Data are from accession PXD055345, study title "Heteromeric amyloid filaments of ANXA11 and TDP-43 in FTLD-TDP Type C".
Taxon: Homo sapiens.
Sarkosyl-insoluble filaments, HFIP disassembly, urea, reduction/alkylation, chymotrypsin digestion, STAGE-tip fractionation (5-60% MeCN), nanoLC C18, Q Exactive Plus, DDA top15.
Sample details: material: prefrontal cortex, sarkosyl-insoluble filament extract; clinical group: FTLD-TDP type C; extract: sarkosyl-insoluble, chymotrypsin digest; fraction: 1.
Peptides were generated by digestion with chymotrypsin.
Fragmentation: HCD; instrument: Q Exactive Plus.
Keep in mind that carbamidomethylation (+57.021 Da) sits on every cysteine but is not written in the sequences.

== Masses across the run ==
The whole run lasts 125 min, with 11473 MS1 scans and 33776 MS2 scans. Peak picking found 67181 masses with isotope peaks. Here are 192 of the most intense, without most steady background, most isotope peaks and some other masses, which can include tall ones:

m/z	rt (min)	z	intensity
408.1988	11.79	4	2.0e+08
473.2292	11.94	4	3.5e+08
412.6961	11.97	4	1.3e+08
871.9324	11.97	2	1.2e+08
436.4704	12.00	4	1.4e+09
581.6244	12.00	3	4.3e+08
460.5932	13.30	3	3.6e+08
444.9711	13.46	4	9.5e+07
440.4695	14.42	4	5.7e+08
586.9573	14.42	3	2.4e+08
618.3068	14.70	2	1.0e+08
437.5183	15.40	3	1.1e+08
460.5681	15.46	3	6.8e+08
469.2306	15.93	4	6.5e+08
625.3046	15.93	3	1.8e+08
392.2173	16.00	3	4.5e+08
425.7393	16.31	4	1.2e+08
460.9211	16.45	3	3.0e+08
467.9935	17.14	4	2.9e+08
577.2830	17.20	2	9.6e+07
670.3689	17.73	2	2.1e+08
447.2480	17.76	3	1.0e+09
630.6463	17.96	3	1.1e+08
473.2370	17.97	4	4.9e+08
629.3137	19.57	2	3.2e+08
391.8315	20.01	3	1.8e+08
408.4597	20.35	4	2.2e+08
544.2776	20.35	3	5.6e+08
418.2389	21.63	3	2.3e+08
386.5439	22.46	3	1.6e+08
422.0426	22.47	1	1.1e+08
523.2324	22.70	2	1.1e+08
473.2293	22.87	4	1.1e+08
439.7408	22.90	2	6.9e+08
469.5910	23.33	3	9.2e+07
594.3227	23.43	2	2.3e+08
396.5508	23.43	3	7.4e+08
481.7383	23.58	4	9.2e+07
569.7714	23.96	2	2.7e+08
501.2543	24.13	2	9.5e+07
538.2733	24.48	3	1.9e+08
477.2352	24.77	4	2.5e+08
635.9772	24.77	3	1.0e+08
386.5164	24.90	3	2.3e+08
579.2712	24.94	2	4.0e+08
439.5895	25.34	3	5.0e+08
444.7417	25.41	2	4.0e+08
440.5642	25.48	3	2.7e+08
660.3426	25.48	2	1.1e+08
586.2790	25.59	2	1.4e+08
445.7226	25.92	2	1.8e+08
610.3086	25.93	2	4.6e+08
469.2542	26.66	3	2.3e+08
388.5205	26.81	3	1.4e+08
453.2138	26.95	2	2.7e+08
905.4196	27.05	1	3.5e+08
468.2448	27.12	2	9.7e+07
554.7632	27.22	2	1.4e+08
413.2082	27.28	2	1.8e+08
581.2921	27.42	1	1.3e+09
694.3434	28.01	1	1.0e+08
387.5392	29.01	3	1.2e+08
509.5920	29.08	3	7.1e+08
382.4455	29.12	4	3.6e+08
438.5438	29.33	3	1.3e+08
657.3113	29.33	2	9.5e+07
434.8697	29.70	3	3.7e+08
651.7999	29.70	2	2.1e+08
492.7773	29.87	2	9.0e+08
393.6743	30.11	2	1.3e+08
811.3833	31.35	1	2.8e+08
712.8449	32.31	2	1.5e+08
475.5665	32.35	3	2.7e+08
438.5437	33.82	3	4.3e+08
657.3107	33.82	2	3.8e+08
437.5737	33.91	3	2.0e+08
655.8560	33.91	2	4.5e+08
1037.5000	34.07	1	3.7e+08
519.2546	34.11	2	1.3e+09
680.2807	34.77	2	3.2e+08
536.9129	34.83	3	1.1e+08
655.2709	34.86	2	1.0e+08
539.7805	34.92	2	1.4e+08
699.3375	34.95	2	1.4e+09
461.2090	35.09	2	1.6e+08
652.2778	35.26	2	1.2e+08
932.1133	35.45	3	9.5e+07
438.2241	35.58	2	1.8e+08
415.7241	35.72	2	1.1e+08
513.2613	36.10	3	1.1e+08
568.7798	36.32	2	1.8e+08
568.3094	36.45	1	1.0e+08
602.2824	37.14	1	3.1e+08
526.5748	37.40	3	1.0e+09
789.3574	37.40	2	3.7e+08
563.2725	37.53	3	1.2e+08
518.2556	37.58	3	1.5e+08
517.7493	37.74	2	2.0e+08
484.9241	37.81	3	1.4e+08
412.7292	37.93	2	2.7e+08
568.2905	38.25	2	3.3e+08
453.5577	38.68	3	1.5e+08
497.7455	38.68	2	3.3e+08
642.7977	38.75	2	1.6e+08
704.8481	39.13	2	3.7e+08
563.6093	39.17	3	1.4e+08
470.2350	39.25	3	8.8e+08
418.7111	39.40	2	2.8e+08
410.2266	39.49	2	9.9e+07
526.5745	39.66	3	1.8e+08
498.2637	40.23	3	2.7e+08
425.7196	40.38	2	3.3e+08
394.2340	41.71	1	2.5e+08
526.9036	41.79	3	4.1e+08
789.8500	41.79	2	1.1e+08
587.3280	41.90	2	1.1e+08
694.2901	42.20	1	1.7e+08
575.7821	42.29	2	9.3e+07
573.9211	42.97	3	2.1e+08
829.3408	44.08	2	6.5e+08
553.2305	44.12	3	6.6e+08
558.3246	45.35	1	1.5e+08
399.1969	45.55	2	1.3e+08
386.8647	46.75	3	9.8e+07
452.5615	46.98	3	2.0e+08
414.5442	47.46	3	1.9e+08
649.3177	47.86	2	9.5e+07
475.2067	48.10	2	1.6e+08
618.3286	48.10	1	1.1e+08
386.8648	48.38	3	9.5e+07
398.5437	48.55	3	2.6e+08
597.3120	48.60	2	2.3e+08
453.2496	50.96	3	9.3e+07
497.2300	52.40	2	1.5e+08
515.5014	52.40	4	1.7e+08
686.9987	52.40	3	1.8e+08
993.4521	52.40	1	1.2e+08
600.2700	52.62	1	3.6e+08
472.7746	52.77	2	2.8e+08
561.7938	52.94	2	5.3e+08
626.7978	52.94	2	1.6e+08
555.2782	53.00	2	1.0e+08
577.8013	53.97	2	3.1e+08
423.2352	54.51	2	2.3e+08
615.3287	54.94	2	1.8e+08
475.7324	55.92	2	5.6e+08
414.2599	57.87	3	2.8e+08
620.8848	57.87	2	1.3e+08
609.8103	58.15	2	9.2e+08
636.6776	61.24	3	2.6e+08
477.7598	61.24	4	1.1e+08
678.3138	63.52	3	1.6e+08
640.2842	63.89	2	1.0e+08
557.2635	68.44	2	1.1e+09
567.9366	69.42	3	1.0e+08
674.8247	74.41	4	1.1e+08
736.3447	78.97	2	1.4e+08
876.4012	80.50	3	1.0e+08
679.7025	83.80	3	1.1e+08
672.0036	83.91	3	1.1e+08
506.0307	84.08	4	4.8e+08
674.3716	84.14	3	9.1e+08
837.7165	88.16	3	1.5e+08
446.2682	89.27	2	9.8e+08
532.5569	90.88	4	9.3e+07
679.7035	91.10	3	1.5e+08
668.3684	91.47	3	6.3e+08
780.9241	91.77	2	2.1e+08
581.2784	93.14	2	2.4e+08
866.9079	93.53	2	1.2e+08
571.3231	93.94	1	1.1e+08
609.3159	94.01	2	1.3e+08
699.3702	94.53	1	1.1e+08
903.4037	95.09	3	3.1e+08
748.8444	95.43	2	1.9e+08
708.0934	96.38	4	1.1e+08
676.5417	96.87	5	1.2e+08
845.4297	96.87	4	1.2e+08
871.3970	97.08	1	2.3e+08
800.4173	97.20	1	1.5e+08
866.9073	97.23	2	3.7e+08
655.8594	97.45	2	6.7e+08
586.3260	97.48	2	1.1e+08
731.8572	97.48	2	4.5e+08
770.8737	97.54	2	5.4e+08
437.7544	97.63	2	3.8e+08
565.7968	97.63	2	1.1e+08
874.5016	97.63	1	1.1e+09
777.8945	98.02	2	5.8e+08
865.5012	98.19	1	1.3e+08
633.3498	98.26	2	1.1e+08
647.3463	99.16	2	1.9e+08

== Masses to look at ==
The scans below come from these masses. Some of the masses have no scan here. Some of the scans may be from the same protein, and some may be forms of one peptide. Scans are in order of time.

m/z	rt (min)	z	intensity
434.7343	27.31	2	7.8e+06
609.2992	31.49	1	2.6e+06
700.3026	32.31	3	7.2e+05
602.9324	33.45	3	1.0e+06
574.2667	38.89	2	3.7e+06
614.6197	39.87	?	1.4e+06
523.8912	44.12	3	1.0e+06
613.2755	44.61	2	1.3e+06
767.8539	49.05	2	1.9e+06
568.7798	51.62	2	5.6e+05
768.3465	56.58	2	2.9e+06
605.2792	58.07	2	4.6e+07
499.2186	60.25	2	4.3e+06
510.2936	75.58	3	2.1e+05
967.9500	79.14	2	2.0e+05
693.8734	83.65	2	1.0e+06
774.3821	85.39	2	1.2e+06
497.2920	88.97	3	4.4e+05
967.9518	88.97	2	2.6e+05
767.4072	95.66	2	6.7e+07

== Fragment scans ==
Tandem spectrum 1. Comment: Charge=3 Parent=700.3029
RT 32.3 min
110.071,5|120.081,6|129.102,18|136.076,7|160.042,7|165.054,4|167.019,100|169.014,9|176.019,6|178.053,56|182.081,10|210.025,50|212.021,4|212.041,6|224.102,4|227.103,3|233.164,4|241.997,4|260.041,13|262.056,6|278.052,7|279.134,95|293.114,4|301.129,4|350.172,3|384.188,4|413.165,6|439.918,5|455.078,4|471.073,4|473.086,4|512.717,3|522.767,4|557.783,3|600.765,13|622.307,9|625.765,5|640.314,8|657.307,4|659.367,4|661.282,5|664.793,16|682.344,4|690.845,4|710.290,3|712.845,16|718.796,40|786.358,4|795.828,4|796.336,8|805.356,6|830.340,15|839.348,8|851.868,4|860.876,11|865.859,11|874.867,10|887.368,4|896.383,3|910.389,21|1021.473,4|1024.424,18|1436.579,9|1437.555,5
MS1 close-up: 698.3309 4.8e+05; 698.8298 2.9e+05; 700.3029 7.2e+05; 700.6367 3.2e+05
Candidate: CRPESQEHPEADPGSAAPY as its M+1 isotope (0.99)
Source protein: Signal transducer and activator of transcription 3 (STAT3, P40763)
Explained peaks: 182.08 (y1) | 279.13 (y2) | 350.17 (y3) | 887.37 (b7) | 1024.42 (b8) | 512.72 (b8^2+) | 625.77 (b10^2+) | 661.28 (b11^2+) | 1436.58 (b12) | 718.80 (b12^2+) | 795.83 (b14^2+) | 839.35 (b15^2+) | 874.87 (b16^2+) | 910.39 (b17^2+) | 710.29 (b12-NH3^2+) | 830.34 (b15-H2O^2+) | 865.86 (b16-H2O^2+) | 384.19 (internal-PGSAA) | 413.17 (internal-PEAD) | 110.07 (imm(H)) | 136.08 (imm(Y)) | 796.34 (b14^2+ 13C)

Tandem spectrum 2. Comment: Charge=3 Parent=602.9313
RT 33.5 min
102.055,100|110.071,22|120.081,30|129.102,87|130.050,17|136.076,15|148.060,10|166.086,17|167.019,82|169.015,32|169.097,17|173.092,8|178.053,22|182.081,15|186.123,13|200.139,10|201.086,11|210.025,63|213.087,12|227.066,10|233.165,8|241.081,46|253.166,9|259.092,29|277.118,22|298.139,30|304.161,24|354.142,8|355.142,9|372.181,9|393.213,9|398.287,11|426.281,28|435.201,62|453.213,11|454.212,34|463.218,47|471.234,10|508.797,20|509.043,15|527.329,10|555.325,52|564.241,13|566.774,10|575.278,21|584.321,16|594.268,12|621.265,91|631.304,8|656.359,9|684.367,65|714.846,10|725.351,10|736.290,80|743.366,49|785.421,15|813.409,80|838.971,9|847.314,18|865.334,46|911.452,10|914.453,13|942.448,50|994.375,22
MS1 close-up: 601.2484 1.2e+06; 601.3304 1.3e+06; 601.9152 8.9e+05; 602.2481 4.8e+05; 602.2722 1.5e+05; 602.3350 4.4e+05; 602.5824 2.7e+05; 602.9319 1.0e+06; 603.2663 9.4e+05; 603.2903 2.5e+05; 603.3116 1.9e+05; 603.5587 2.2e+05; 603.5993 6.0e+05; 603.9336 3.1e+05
Candidate: IRGVEEEEEDGEMRE (0.99)
Source protein: Small nuclear ribonucleoprotein F (SNRPF, P62306)
Explained peaks: 148.06 (y1) | 304.16 (y2) | 435.20 (y3) | 564.24 (y4) | 621.27 (y5) | 736.29 (y6) | 865.33 (y7) | 994.38 (y8) | 426.28 (b4) | 555.33 (b5) | 684.37 (b6) | 813.41 (b7) | 942.45 (b8) | 130.05 (y1-H2O) | 253.17 (b2-NH3) | 463.22 (b8-NH3^2+) | 398.29 (a4) | 527.33 (a5) | 914.45 (a8) | 241.08 (internal-EE-H2O) | 259.09 (internal-EE) | 102.06 (imm(E))

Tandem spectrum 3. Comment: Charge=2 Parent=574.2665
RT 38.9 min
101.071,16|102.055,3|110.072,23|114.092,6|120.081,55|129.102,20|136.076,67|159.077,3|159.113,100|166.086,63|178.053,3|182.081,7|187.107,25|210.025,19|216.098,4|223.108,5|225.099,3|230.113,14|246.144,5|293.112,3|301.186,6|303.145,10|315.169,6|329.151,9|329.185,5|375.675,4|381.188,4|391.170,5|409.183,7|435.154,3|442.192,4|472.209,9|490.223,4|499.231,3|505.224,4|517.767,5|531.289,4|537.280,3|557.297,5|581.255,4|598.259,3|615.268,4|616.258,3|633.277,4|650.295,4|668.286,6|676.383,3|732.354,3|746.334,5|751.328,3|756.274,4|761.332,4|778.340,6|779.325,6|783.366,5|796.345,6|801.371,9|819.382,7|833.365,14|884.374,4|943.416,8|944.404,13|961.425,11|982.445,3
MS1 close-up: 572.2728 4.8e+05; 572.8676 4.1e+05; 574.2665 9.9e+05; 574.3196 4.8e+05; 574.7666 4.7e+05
Candidate: SVQSKN(+0.98)SSYF (0.95)
Source protein: Tubulin beta-4A chain (TUBB4A, P04350)
Explained peaks: 166.09 (y1) | 329.15 (y2) | 746.33 (y6) | 833.37 (y7) | 961.43 (y8) | 187.11 (b2) | 315.17 (b3) | 732.35 (b7) | 819.38 (b8) | 982.45 (b9) | 943.42 (y8-H2O) | 944.40 (y8-NH3) | 472.21 (y8-H2O^2+) | 801.37 (b8-H2O) | 159.11 (a2) | 216.10 (internal-QS) | 101.07 (imm(Q)) | 120.08 (imm(F)) | 136.08 (imm(Y))

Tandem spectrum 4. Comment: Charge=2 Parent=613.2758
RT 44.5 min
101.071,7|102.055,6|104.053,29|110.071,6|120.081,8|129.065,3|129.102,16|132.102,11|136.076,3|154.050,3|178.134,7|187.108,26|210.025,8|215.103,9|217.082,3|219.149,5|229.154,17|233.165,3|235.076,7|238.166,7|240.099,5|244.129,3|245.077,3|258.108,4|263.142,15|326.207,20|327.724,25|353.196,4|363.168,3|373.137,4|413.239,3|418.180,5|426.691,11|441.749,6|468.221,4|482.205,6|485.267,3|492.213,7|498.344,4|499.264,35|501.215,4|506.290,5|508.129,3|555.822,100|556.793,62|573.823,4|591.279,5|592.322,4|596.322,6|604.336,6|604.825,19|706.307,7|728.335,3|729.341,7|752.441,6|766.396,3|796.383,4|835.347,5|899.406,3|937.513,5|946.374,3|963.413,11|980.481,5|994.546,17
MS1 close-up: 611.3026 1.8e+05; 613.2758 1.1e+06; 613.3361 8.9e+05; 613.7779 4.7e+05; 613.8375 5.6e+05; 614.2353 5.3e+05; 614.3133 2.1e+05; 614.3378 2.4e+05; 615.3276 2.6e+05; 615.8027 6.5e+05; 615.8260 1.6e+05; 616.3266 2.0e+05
Candidate: SM(+15.99)KEVDEQML (0.99)
Source protein: Tubulin beta-4A chain (TUBB4A, P04350) (or a close relative)
Explained peaks: 132.10 (y1) | 263.14 (y2) | 235.08 (b2) | 363.17 (b3) | 492.21 (b4) | 591.28 (b5) | 706.31 (b6) | 835.35 (b7) | 418.18 (b7^2+) | 963.41 (b8) | 482.21 (b8^2+) | 899.41 (b8-CH4SO) | 946.37 (b8-NH3) | 101.07 (imm(Q)) | 102.06 (imm(E)) | 104.05 (imm(M))

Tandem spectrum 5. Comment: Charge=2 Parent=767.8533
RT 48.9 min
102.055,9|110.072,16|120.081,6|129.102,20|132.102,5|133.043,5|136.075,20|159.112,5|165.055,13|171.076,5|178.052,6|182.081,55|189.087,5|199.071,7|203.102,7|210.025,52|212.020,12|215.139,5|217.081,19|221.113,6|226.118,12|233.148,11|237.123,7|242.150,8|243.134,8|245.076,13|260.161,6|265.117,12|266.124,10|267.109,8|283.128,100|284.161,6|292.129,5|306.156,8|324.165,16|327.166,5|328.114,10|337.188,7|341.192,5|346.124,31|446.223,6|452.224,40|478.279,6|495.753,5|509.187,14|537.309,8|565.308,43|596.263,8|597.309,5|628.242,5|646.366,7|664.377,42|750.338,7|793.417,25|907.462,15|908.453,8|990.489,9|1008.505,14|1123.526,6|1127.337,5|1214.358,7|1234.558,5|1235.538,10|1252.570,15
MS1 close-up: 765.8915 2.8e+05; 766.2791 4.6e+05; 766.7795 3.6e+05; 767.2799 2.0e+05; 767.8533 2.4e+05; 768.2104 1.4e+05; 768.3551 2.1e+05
Candidate: SVHQLVENTDETY (0.99)
Source protein: Tubulin beta-4A chain (TUBB4A, P04350) (or a close relative)
Explained peaks: 182.08 (y1) | 283.13 (y2) | 628.24 (y5) | 324.17 (b3) | 452.22 (b4) | 565.31 (b5) | 664.38 (b6) | 793.42 (b7) | 907.46 (b8) | 1008.51 (b9) | 1123.53 (b10) | 1252.57 (b11) | 265.12 (y2-H2O) | 509.19 (y4-H2O) | 306.16 (b3-H2O) | 646.37 (b6-H2O) | 990.49 (b9-H2O) | 495.75 (b9-H2O^2+) | 1234.56 (b11-H2O) | 1235.54 (b11-NH3) | 159.11 (a2) | 537.31 (a5) | 189.09 (internal-TD-CO) | 199.07 (internal-TD-H2O) | 217.08 (internal-TD) | 242.15 (internal-QL) | 245.08 (internal-DE) | 266.12 (internal-HQ) | 328.11 (internal-TDE-H2O) | 346.12 (internal-TDE) | 478.28 (internal-VHQL) | 102.06 (imm(E)) | 110.07 (imm(H)) | 136.08 (imm(Y))

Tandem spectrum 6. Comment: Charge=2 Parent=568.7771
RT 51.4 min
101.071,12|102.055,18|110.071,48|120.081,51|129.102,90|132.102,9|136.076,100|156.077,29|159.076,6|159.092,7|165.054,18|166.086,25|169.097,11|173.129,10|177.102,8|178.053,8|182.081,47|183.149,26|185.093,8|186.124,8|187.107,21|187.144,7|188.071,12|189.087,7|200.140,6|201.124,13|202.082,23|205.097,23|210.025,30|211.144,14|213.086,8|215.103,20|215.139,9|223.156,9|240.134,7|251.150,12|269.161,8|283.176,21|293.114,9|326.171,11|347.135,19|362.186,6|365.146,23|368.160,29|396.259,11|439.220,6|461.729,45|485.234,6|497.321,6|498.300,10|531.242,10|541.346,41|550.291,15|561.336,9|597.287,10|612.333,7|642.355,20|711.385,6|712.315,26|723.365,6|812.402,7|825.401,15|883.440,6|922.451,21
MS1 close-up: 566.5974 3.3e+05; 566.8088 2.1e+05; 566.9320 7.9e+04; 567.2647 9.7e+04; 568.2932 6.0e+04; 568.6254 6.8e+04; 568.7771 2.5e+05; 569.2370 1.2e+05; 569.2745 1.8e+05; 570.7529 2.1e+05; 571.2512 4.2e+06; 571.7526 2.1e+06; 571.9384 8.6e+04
Candidate: VDPLDGTKEY (0.99)
Source protein: 3'(2'),5'-bisphosphate nucleotidase 1 (BPNT1, O95861)
Explained peaks: 182.08 (y1) | 439.22 (y3) | 712.32 (y6) | 825.40 (y7) | 922.45 (y8) | 461.73 (y8^2+) | 215.10 (b2) | 597.29 (b6) | 293.11 (y2-H2O) | 187.11 (a2) | 326.17 (internal-DPL) | 612.33 (internal-PLDGTK) | 102.06 (imm(E)) | 136.08 (imm(Y))

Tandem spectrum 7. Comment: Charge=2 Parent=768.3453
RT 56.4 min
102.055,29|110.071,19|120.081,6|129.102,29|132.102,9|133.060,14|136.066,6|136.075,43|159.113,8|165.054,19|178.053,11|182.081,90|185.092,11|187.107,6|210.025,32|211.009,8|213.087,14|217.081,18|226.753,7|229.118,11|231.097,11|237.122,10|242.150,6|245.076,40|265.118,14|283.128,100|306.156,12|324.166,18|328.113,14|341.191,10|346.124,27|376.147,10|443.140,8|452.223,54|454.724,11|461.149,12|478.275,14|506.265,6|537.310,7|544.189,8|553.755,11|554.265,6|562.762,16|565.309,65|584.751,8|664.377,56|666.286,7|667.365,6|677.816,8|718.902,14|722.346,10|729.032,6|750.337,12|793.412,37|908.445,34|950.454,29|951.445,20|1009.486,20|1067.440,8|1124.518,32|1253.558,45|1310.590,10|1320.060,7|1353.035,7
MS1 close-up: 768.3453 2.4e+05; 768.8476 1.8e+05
Against scan 5, this peptide measures about 0.98 Da heavier. Shared peaks include that scan's b3, b4, b5, b6, b7, y1 and y2. Moved by the same mass: that scan's b8 to 908.45, b9 to 1009.49, b10 to 1124.52, b11 to 1253.56.
Candidate: SVHQLVEN(+0.98)TDETY (0.99)
Source protein: Tubulin beta-4A chain (TUBB4A, P04350) (or a close relative)
Explained peaks: 182.08 (y1) | 283.13 (y2) | 187.11 (b2) | 324.17 (b3) | 452.22 (b4) | 565.31 (b5) | 664.38 (b6) | 793.41 (b7) | 908.45 (b8) | 454.72 (b8^2+) | 1009.49 (b9) | 1124.52 (b10) | 562.76 (b10^2+) | 1253.56 (b11) | 677.82 (b12^2+) | 265.12 (y2-H2O) | 1067.44 (y9-NH3) | 666.29 (y11-H2O^2+) | 306.16 (b3-H2O) | 553.76 (b10-H2O^2+) | 159.11 (a2) | 537.31 (a5) | 213.09 (internal-ET-H2O) | 217.08 (internal-N(+0.98)T) | 229.12 (internal-VE) | 231.10 (internal-ET) | 242.15 (internal-QL) | 245.08 (internal-EN(+0.98)) | 328.11 (internal-EN(+0.98)T-H2O) | 346.12 (internal-EN(+0.98)T) | 461.15 (internal-EN(+0.98)TD) | 478.28 (internal-VHQL) | 102.06 (imm(E)) | 110.07 (imm(H)) | 136.08 (imm(Y))

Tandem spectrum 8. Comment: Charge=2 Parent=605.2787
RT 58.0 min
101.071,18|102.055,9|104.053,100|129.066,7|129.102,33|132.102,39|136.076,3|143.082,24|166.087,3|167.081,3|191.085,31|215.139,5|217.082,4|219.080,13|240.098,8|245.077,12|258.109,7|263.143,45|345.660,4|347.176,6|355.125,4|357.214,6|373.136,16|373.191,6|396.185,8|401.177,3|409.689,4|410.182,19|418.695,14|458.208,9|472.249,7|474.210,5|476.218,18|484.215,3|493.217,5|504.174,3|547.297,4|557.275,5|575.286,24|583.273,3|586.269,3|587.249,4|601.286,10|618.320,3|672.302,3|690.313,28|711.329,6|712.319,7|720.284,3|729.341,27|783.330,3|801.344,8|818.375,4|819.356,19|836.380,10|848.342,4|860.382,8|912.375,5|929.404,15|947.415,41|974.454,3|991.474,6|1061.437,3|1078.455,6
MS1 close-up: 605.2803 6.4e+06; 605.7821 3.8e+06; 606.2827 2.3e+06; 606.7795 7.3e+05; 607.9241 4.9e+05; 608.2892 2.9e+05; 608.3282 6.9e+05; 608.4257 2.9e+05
Compared with scan 4, this peptide measures about 15.99 Da lighter. The peaks in common include that scan's y1 and y2. Moved by the same mass: that scan's b2 to 219.08, b3 to 347.18, b4 to 476.22, b5 to 575.29, b6 to 690.31.
Candidate: SMKEVDEQML (0.99)
Source protein: Tubulin beta-4A chain (TUBB4A, P04350) (or a close relative)
Explained peaks: 132.10 (y1) | 263.14 (y2) | 991.47 (y8) | 219.08 (b2) | 347.18 (b3) | 476.22 (b4) | 575.29 (b5) | 690.31 (b6) | 345.66 (b6^2+) | 819.36 (b7) | 410.18 (b7^2+) | 947.42 (b8) | 474.21 (b8^2+) | 1078.46 (b9) | 373.19 (y3-H2O) | 974.45 (y8-NH3) | 458.21 (b4-H2O) | 557.28 (b5-H2O) | 672.30 (b6-H2O) | 801.34 (b7-H2O) | 401.18 (b7-H2O^2+) | 929.40 (b8-H2O) | 1061.44 (b9-NH3) | 191.09 (a2) | 217.08 (internal-DE-CO) | 240.10 (internal-EQ-H2O) | 245.08 (internal-DE) | 258.11 (internal-EQ) | 355.13 (internal-DEQ-H2O) | 357.21 (internal-KEV) | 373.14 (internal-DEQ) | 504.17 (internal-DEQM) | 101.07 (imm(Q)) | 102.06 (imm(E)) | 104.05 (imm(M))

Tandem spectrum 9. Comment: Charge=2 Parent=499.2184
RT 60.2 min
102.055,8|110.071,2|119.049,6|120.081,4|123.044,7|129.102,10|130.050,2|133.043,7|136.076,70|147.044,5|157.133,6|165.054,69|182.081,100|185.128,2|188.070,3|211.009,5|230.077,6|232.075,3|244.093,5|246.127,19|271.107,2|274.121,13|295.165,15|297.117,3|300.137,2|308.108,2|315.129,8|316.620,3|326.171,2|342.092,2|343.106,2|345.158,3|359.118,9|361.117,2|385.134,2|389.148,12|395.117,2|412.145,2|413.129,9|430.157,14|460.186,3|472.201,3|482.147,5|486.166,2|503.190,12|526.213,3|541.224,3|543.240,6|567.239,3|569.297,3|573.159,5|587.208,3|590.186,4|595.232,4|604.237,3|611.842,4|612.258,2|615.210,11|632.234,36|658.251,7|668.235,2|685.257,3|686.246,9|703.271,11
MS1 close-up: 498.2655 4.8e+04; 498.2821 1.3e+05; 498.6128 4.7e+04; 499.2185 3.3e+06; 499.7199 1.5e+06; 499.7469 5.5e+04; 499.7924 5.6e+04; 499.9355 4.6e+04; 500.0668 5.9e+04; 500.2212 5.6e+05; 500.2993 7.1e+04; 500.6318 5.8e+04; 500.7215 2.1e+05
Candidate: CIDNEALY (0.95)
Source protein: Tubulin beta-4A chain (TUBB4A, P04350) (or a close relative)
Explained peaks: 182.08 (y1) | 295.17 (y2) | 274.12 (b2) | 389.15 (b3) | 503.19 (b4) | 632.23 (b5) | 703.27 (b6) | 486.17 (b4-NH3) | 615.21 (b5-NH3) | 685.26 (b6-H2O) | 686.25 (b6-NH3) | 133.04 (a1) | 246.13 (a2) | 604.24 (a5) | 157.13 (internal-AL-CO) | 185.13 (internal-AL) | 230.08 (internal-DN) | 244.09 (internal-NE) | 297.12 (internal-NEA-H2O) | 315.13 (internal-NEA) | 359.12 (internal-DNE) | 430.16 (internal-DNEA) | 472.20 (internal-IDNE) | 102.06 (imm(E)) | 136.08 (imm(Y))

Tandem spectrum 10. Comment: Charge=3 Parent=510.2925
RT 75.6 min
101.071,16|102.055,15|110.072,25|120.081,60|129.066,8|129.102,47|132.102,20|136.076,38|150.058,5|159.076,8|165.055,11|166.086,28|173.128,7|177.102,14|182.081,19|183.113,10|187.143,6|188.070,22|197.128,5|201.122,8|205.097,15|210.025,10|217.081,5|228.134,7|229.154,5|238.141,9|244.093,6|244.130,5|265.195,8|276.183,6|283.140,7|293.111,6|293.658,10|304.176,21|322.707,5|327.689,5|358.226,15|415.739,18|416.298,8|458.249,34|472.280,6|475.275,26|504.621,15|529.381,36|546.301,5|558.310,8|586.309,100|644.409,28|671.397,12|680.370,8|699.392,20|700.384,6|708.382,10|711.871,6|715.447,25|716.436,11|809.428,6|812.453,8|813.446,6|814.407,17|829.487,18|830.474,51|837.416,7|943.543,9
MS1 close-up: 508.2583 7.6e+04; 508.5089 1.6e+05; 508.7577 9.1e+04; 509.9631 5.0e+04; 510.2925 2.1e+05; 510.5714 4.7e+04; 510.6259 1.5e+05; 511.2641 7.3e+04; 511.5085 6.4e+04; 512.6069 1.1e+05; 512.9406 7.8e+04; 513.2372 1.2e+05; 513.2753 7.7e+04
Candidate: RFPGQLN(+0.98)ADLRKL (0.99)
Source protein: Tubulin beta-4A chain (TUBB4A, P04350) (or a close relative)
Explained peaks: 132.10 (y1) | 416.30 (y3) | 529.38 (y4) | 265.20 (y4^2+) | 644.41 (y5) | 322.71 (y5^2+) | 715.45 (y6) | 358.23 (y6^2+) | 830.47 (y7) | 415.74 (y7^2+) | 472.28 (y8^2+) | 304.18 (b2) | 458.25 (b4) | 586.31 (b5) | 293.66 (b5^2+) | 699.39 (b6) | 812.45 (y7-H2O) | 813.45 (y7-NH3) | 276.18 (a2) | 558.31 (a5) | 671.40 (a6) | 283.14 (internal-PGQ) | 101.07 (imm(Q)) | 120.08 (imm(F))

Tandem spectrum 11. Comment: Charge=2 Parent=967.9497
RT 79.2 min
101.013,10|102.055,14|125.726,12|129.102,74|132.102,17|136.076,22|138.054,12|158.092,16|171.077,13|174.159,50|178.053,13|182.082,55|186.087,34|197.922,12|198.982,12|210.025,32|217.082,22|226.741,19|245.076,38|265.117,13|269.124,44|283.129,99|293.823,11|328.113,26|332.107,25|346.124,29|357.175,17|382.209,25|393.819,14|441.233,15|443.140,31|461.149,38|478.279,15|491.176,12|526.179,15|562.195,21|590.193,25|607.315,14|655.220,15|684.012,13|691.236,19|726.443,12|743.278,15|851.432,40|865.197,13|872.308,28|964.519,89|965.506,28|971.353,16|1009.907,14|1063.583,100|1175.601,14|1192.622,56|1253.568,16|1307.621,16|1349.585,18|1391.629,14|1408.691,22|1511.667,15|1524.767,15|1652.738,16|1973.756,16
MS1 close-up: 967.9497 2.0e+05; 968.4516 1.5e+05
Relative to scan 7, this peptide measures about 399.21 Da heavier. Shared peaks include scan 7's y1 and y2. Shifted by that mass: scan 7's b4 to 851.43 (b8 here), b5 to 964.52 (b9 here), b6 to 1063.58 (b10 here), b7 to 1192.62 (b11 here), b9 to 1408.69 (b13 here).
Candidate: NATLSVHQLVEN(+0.98)TDETY (0.90)
Source protein: Tubulin beta-4A chain (TUBB4A, P04350) (or a close relative)
Explained peaks: 182.08 (y1) | 283.13 (y2) | 743.28 (y6) | 872.31 (y7) | 1349.59 (y11) | 186.09 (b2) | 851.43 (b8) | 964.52 (b9) | 1063.58 (b10) | 1192.62 (b11) | 1408.69 (b13) | 265.12 (y2-H2O) | 269.12 (b3-H2O) | 382.21 (b4-H2O) | 1175.60 (b11-NH3) | 158.09 (a2) | 217.08 (internal-N(+0.98)T) | 245.08 (internal-EN(+0.98)) | 328.11 (internal-EN(+0.98)T-H2O) | 332.11 (internal-N(+0.98)TD) | 346.12 (internal-EN(+0.98)T) | 461.15 (internal-EN(+0.98)TD) | 478.28 (internal-VHQL) | 102.06 (imm(E)) | 136.08 (imm(Y))

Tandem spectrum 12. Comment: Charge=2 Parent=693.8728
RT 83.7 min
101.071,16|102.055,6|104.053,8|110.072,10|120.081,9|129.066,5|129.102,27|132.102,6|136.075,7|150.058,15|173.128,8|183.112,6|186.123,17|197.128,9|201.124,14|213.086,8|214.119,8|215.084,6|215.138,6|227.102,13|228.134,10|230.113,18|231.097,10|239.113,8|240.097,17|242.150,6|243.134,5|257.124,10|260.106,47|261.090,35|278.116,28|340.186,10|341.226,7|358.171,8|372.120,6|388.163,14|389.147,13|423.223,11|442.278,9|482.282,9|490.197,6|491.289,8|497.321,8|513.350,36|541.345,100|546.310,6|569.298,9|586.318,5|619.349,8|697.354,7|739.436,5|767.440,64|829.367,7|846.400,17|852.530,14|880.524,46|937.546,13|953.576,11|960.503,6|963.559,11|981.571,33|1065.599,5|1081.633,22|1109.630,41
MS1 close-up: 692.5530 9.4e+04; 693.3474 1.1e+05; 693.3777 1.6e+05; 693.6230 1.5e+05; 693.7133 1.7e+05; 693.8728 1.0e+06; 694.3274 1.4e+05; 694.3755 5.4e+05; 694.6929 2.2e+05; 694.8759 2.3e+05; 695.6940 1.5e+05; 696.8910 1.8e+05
Candidate: RALTVPELTQQM (0.99)
Source protein: Tubulin beta-4A chain (TUBB4A, P04350) (or a close relative)
Explained peaks: 150.06 (y1) | 278.12 (y2) | 846.40 (y7) | 341.23 (b3) | 442.28 (b4) | 541.35 (b5) | 767.44 (b7) | 880.52 (b8) | 981.57 (b9) | 491.29 (b9^2+) | 1109.63 (b10) | 619.35 (b11^2+) | 260.11 (y2-H2O) | 261.09 (y2-NH3) | 388.16 (y3-H2O) | 389.15 (y3-NH3) | 490.20 (y4-NH3) | 963.56 (b9-H2O) | 482.28 (b9-H2O^2+) | 546.31 (b10-H2O^2+) | 513.35 (a5) | 852.53 (a8) | 953.58 (a9) | 1081.63 (a10) | 173.13 (internal-TV-CO) | 183.11 (internal-TV-H2O) | 197.13 (internal-VP) | 201.12 (internal-TV) | 215.14 (internal-LT) | 227.10 (internal-PE) | 230.11 (internal-TQ) | 243.13 (internal-EL) | 257.12 (internal-QQ) | 340.19 (internal-PEL) | 358.17 (internal-TQQ) | 697.35 (internal-PELTQQ) | 101.07 (imm(Q)) | 102.06 (imm(E)) | 104.05 (imm(M))

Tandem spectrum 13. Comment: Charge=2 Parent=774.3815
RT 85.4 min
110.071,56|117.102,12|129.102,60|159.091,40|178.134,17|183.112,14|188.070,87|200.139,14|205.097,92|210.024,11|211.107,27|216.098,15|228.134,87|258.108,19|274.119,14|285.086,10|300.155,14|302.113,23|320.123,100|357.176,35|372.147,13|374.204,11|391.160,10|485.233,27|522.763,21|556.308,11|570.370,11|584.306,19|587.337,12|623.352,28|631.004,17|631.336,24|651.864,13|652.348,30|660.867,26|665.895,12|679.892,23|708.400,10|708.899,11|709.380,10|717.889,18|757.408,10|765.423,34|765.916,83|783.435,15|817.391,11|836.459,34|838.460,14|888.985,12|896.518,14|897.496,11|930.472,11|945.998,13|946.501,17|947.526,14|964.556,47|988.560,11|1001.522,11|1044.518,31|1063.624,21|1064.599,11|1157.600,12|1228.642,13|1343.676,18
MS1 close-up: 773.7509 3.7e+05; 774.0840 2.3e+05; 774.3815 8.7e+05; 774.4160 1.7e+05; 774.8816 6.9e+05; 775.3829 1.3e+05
Candidate: VQKTLTDEELADW (0.99)
Source protein: Signal transducer and activator of transcription 3 (STAT3, P40763)
Explained peaks: 205.10 (y1) | 320.12 (y2) | 391.16 (y3) | 228.13 (b2) | 1044.52 (b9) | 522.76 (b9^2+) | 1157.60 (b10) | 1228.64 (b11) | 1343.68 (b12) | 302.11 (y2-H2O) | 211.11 (b2-NH3) | 200.14 (a2) | 300.16 (internal-LAD) | 159.09 (imm(W))

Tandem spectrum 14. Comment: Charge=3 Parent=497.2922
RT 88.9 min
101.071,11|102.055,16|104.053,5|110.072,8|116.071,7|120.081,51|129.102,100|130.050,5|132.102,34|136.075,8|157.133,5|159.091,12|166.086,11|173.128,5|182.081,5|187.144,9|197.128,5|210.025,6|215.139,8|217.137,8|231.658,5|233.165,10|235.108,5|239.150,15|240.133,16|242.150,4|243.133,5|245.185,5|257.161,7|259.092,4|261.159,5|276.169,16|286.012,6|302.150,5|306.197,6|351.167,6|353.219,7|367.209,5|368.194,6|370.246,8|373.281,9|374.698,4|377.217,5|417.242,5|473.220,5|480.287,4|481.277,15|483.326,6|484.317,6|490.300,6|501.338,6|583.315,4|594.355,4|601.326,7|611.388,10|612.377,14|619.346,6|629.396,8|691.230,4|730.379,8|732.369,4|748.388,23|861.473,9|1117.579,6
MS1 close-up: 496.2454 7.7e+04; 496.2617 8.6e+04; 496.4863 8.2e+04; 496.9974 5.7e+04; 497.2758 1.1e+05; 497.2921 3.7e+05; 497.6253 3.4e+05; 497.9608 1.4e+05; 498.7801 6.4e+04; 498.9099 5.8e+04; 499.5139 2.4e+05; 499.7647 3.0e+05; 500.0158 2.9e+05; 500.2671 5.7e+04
Candidate: FKTIEELQQKIL (0.99)
Source protein: Keratin, type I cuticular Ha1 (KRT31, Q15323) (or a close relative), a common contaminant
Explained peaks: 132.10 (y1) | 245.19 (y2) | 373.28 (y3) | 187.14 (y3^2+) | 501.34 (y4) | 629.40 (y5) | 276.17 (b2) | 377.22 (b3) | 490.30 (b4) | 619.35 (b5) | 748.39 (b6) | 374.70 (b6^2+) | 861.47 (b7) | 1117.58 (b9) | 483.33 (y4-H2O) | 484.32 (y4-NH3) | 612.38 (y5-NH3) | 601.33 (b5-H2O) | 730.38 (b6-H2O) | 370.25 (internal-QKI) | 473.22 (internal-TIEE) | 101.07 (imm(Q)) | 102.06 (imm(E)) | 120.08 (imm(F))

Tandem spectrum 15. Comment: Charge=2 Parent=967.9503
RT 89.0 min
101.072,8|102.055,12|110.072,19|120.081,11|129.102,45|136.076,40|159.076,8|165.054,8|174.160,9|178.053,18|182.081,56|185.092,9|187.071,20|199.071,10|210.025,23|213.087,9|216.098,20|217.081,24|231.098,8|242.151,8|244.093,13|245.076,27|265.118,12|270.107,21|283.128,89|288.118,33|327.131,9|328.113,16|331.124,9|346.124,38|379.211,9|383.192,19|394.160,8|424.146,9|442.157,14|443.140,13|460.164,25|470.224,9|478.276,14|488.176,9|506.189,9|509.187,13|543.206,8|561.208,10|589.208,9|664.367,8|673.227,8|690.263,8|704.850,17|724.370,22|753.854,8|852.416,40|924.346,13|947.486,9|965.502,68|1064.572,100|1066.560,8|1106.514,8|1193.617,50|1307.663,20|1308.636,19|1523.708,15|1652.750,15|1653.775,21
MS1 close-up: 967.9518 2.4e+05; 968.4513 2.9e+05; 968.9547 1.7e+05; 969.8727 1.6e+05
Against scan 7, this peptide measures about 399.21 Da heavier. Recurring here: scan 7's y1 and y2. Moved by the same mass: scan 7's b8 to 1307.66 (b12 here), b10 to 1523.71 (b14 here), b11 to 1652.75 (b15 here).
Candidate: N(+0.98)ATLSVHQLVENTDETY (0.99)
Source protein: Tubulin beta-4A chain (TUBB4A, P04350) (or a close relative)
Explained peaks: 182.08 (y1) | 283.13 (y2) | 187.07 (b2) | 288.12 (b3) | 724.37 (b7) | 852.42 (b8) | 965.50 (b9) | 1064.57 (b10) | 1193.62 (b11) | 1307.66 (b12) | 704.85 (b13^2+) | 1523.71 (b14) | 1652.75 (b15) | 265.12 (y2-H2O) | 394.16 (y3-H2O) | 509.19 (y4-H2O) | 270.11 (b3-H2O) | 383.19 (b4-H2O) | 470.22 (b5-H2O) | 947.49 (b9-H2O) | 753.85 (b14-NH3^2+) | 159.08 (a2) | 199.07 (internal-TD-H2O) | 213.09 (internal-ET-H2O) | 216.10 (internal-NT) | 217.08 (internal-TD) | 231.10 (internal-ET) | 242.15 (internal-QL) | 244.09 (internal-EN) | 245.08 (internal-DE) | 328.11 (internal-TDE-H2O) | 331.12 (internal-NTD) | 346.12 (internal-TDE) | 379.21 (internal-HQL) | 460.16 (internal-ENTD) | 478.28 (internal-VHQL) | 101.07 (imm(Q)) | 102.06 (imm(E)) | 110.07 (imm(H)) | 136.08 (imm(Y))

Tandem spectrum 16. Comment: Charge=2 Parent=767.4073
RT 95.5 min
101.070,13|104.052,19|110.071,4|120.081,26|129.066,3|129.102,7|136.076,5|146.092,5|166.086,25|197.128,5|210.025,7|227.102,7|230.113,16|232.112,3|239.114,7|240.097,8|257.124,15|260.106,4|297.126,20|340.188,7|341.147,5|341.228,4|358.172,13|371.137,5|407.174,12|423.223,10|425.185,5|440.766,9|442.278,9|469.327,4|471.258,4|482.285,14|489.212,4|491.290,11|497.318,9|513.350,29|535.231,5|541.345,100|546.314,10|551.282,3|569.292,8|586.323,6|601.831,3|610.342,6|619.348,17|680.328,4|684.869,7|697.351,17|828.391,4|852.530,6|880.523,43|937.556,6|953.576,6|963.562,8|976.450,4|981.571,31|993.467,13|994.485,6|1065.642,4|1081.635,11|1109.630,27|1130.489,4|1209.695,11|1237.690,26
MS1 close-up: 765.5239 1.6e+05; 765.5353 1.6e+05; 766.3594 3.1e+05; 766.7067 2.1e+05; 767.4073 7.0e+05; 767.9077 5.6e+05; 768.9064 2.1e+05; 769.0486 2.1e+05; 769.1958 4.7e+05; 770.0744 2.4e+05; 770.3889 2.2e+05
Relative to scan 12, this peptide measures about 147.07 Da heavier. Shared peaks include that scan's b3, b4, b5, b8, b9, b9^2+, b10 and b11^2+. Shifted by that mass: that scan's y1 to 297.13 (y2 here), y2 to 425.19 (y3 here), y7 to 993.47 (y8 here).
Candidate: RALTVPELTQQMF (0.99)
Source protein: Tubulin beta-4A chain (TUBB4A, P04350) (or a close relative)
Explained peaks: 166.09 (y1) | 297.13 (y2) | 425.19 (y3) | 993.47 (y8) | 341.23 (b3) | 442.28 (b4) | 541.35 (b5) | 880.52 (b8) | 440.77 (b8^2+) | 981.57 (b9) | 491.29 (b9^2+) | 1109.63 (b10) | 1237.69 (b11) | 619.35 (b11^2+) | 684.87 (b12^2+) | 407.17 (y3-H2O) | 535.23 (y4-H2O) | 976.45 (y8-NH3) | 963.56 (b9-H2O) | 482.29 (b9-H2O^2+) | 546.31 (b10-H2O^2+) | 610.34 (b11-H2O^2+) | 513.35 (a5) | 852.53 (a8) | 953.58 (a9) | 1081.64 (a10) | 1209.70 (a11) | 197.13 (internal-VP) | 227.10 (internal-PE) | 230.11 (internal-TQ) | 232.11 (internal-QM-CO) | 257.12 (internal-QQ) | 260.11 (internal-QM) | 340.19 (internal-PEL) | 358.17 (internal-TQQ) | 471.26 (internal-LTQQ) | 489.21 (internal-TQQM) | 569.29 (internal-PELTQ) | 697.35 (internal-PELTQQ) | 101.07 (imm(Q)) | 104.05 (imm(M)) | 120.08 (imm(F))

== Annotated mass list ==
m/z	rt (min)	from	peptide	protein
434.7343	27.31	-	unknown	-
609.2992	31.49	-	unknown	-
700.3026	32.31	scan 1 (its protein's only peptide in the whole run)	CRPESQEHPEADPGSAAPY as its M+1 isotope	STAT3 (rests on one peptide)
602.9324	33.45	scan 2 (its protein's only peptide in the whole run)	IRGVEEEEEDGEMRE	SNRPF (rests on one peptide)
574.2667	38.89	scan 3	SVQSKN(+0.98)SSYF	TUBB4A
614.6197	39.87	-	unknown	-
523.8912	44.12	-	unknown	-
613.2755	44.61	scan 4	SM(+15.99)KEVDEQML	TUBB4A (or a close relative)
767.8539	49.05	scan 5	SVHQLVENTDETY	TUBB4A (or a close relative)
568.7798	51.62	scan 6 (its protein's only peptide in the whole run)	VDPLDGTKEY	BPNT1 (rests on one peptide)
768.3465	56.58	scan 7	SVHQLVEN(+0.98)TDETY	TUBB4A (or a close relative)
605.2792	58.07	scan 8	SMKEVDEQML	TUBB4A (or a close relative)
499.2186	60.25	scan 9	CIDNEALY	TUBB4A (or a close relative)
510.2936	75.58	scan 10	RFPGQLN(+0.98)ADLRKL	TUBB4A (or a close relative)
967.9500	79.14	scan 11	NATLSVHQLVEN(+0.98)TDETY	TUBB4A (or a close relative)
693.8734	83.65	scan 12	RALTVPELTQQM	TUBB4A (or a close relative)
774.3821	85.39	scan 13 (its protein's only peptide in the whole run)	VQKTLTDEELADW	STAT3 (rests on one peptide)
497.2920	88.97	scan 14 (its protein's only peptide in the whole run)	FKTIEELQQKIL	KRT31 (or a close relative), a contaminant (rests on one peptide)
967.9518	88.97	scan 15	N(+0.98)ATLSVHQLVENTDETY	TUBB4A (or a close relative)
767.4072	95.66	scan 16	RALTVPELTQQMF	TUBB4A (or a close relative)

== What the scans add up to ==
- Scans 1 and 13: 2 peptides of Signal transducer and activator of transcription 3 (STAT3, P40763). These scans cover residues 231-243 and 687-705 of its 770 residues.
- Scans 3, 4, 5, 7, 8, 9, 10, 11, 12, 15 and 16: 8 peptides of Tubulin beta-4A chain (TUBB4A, P04350). These scans cover residues 184-208, 241-253, 282-294 and 322-341 of its 444 residues. 7 of the peptides could also come from a close relative.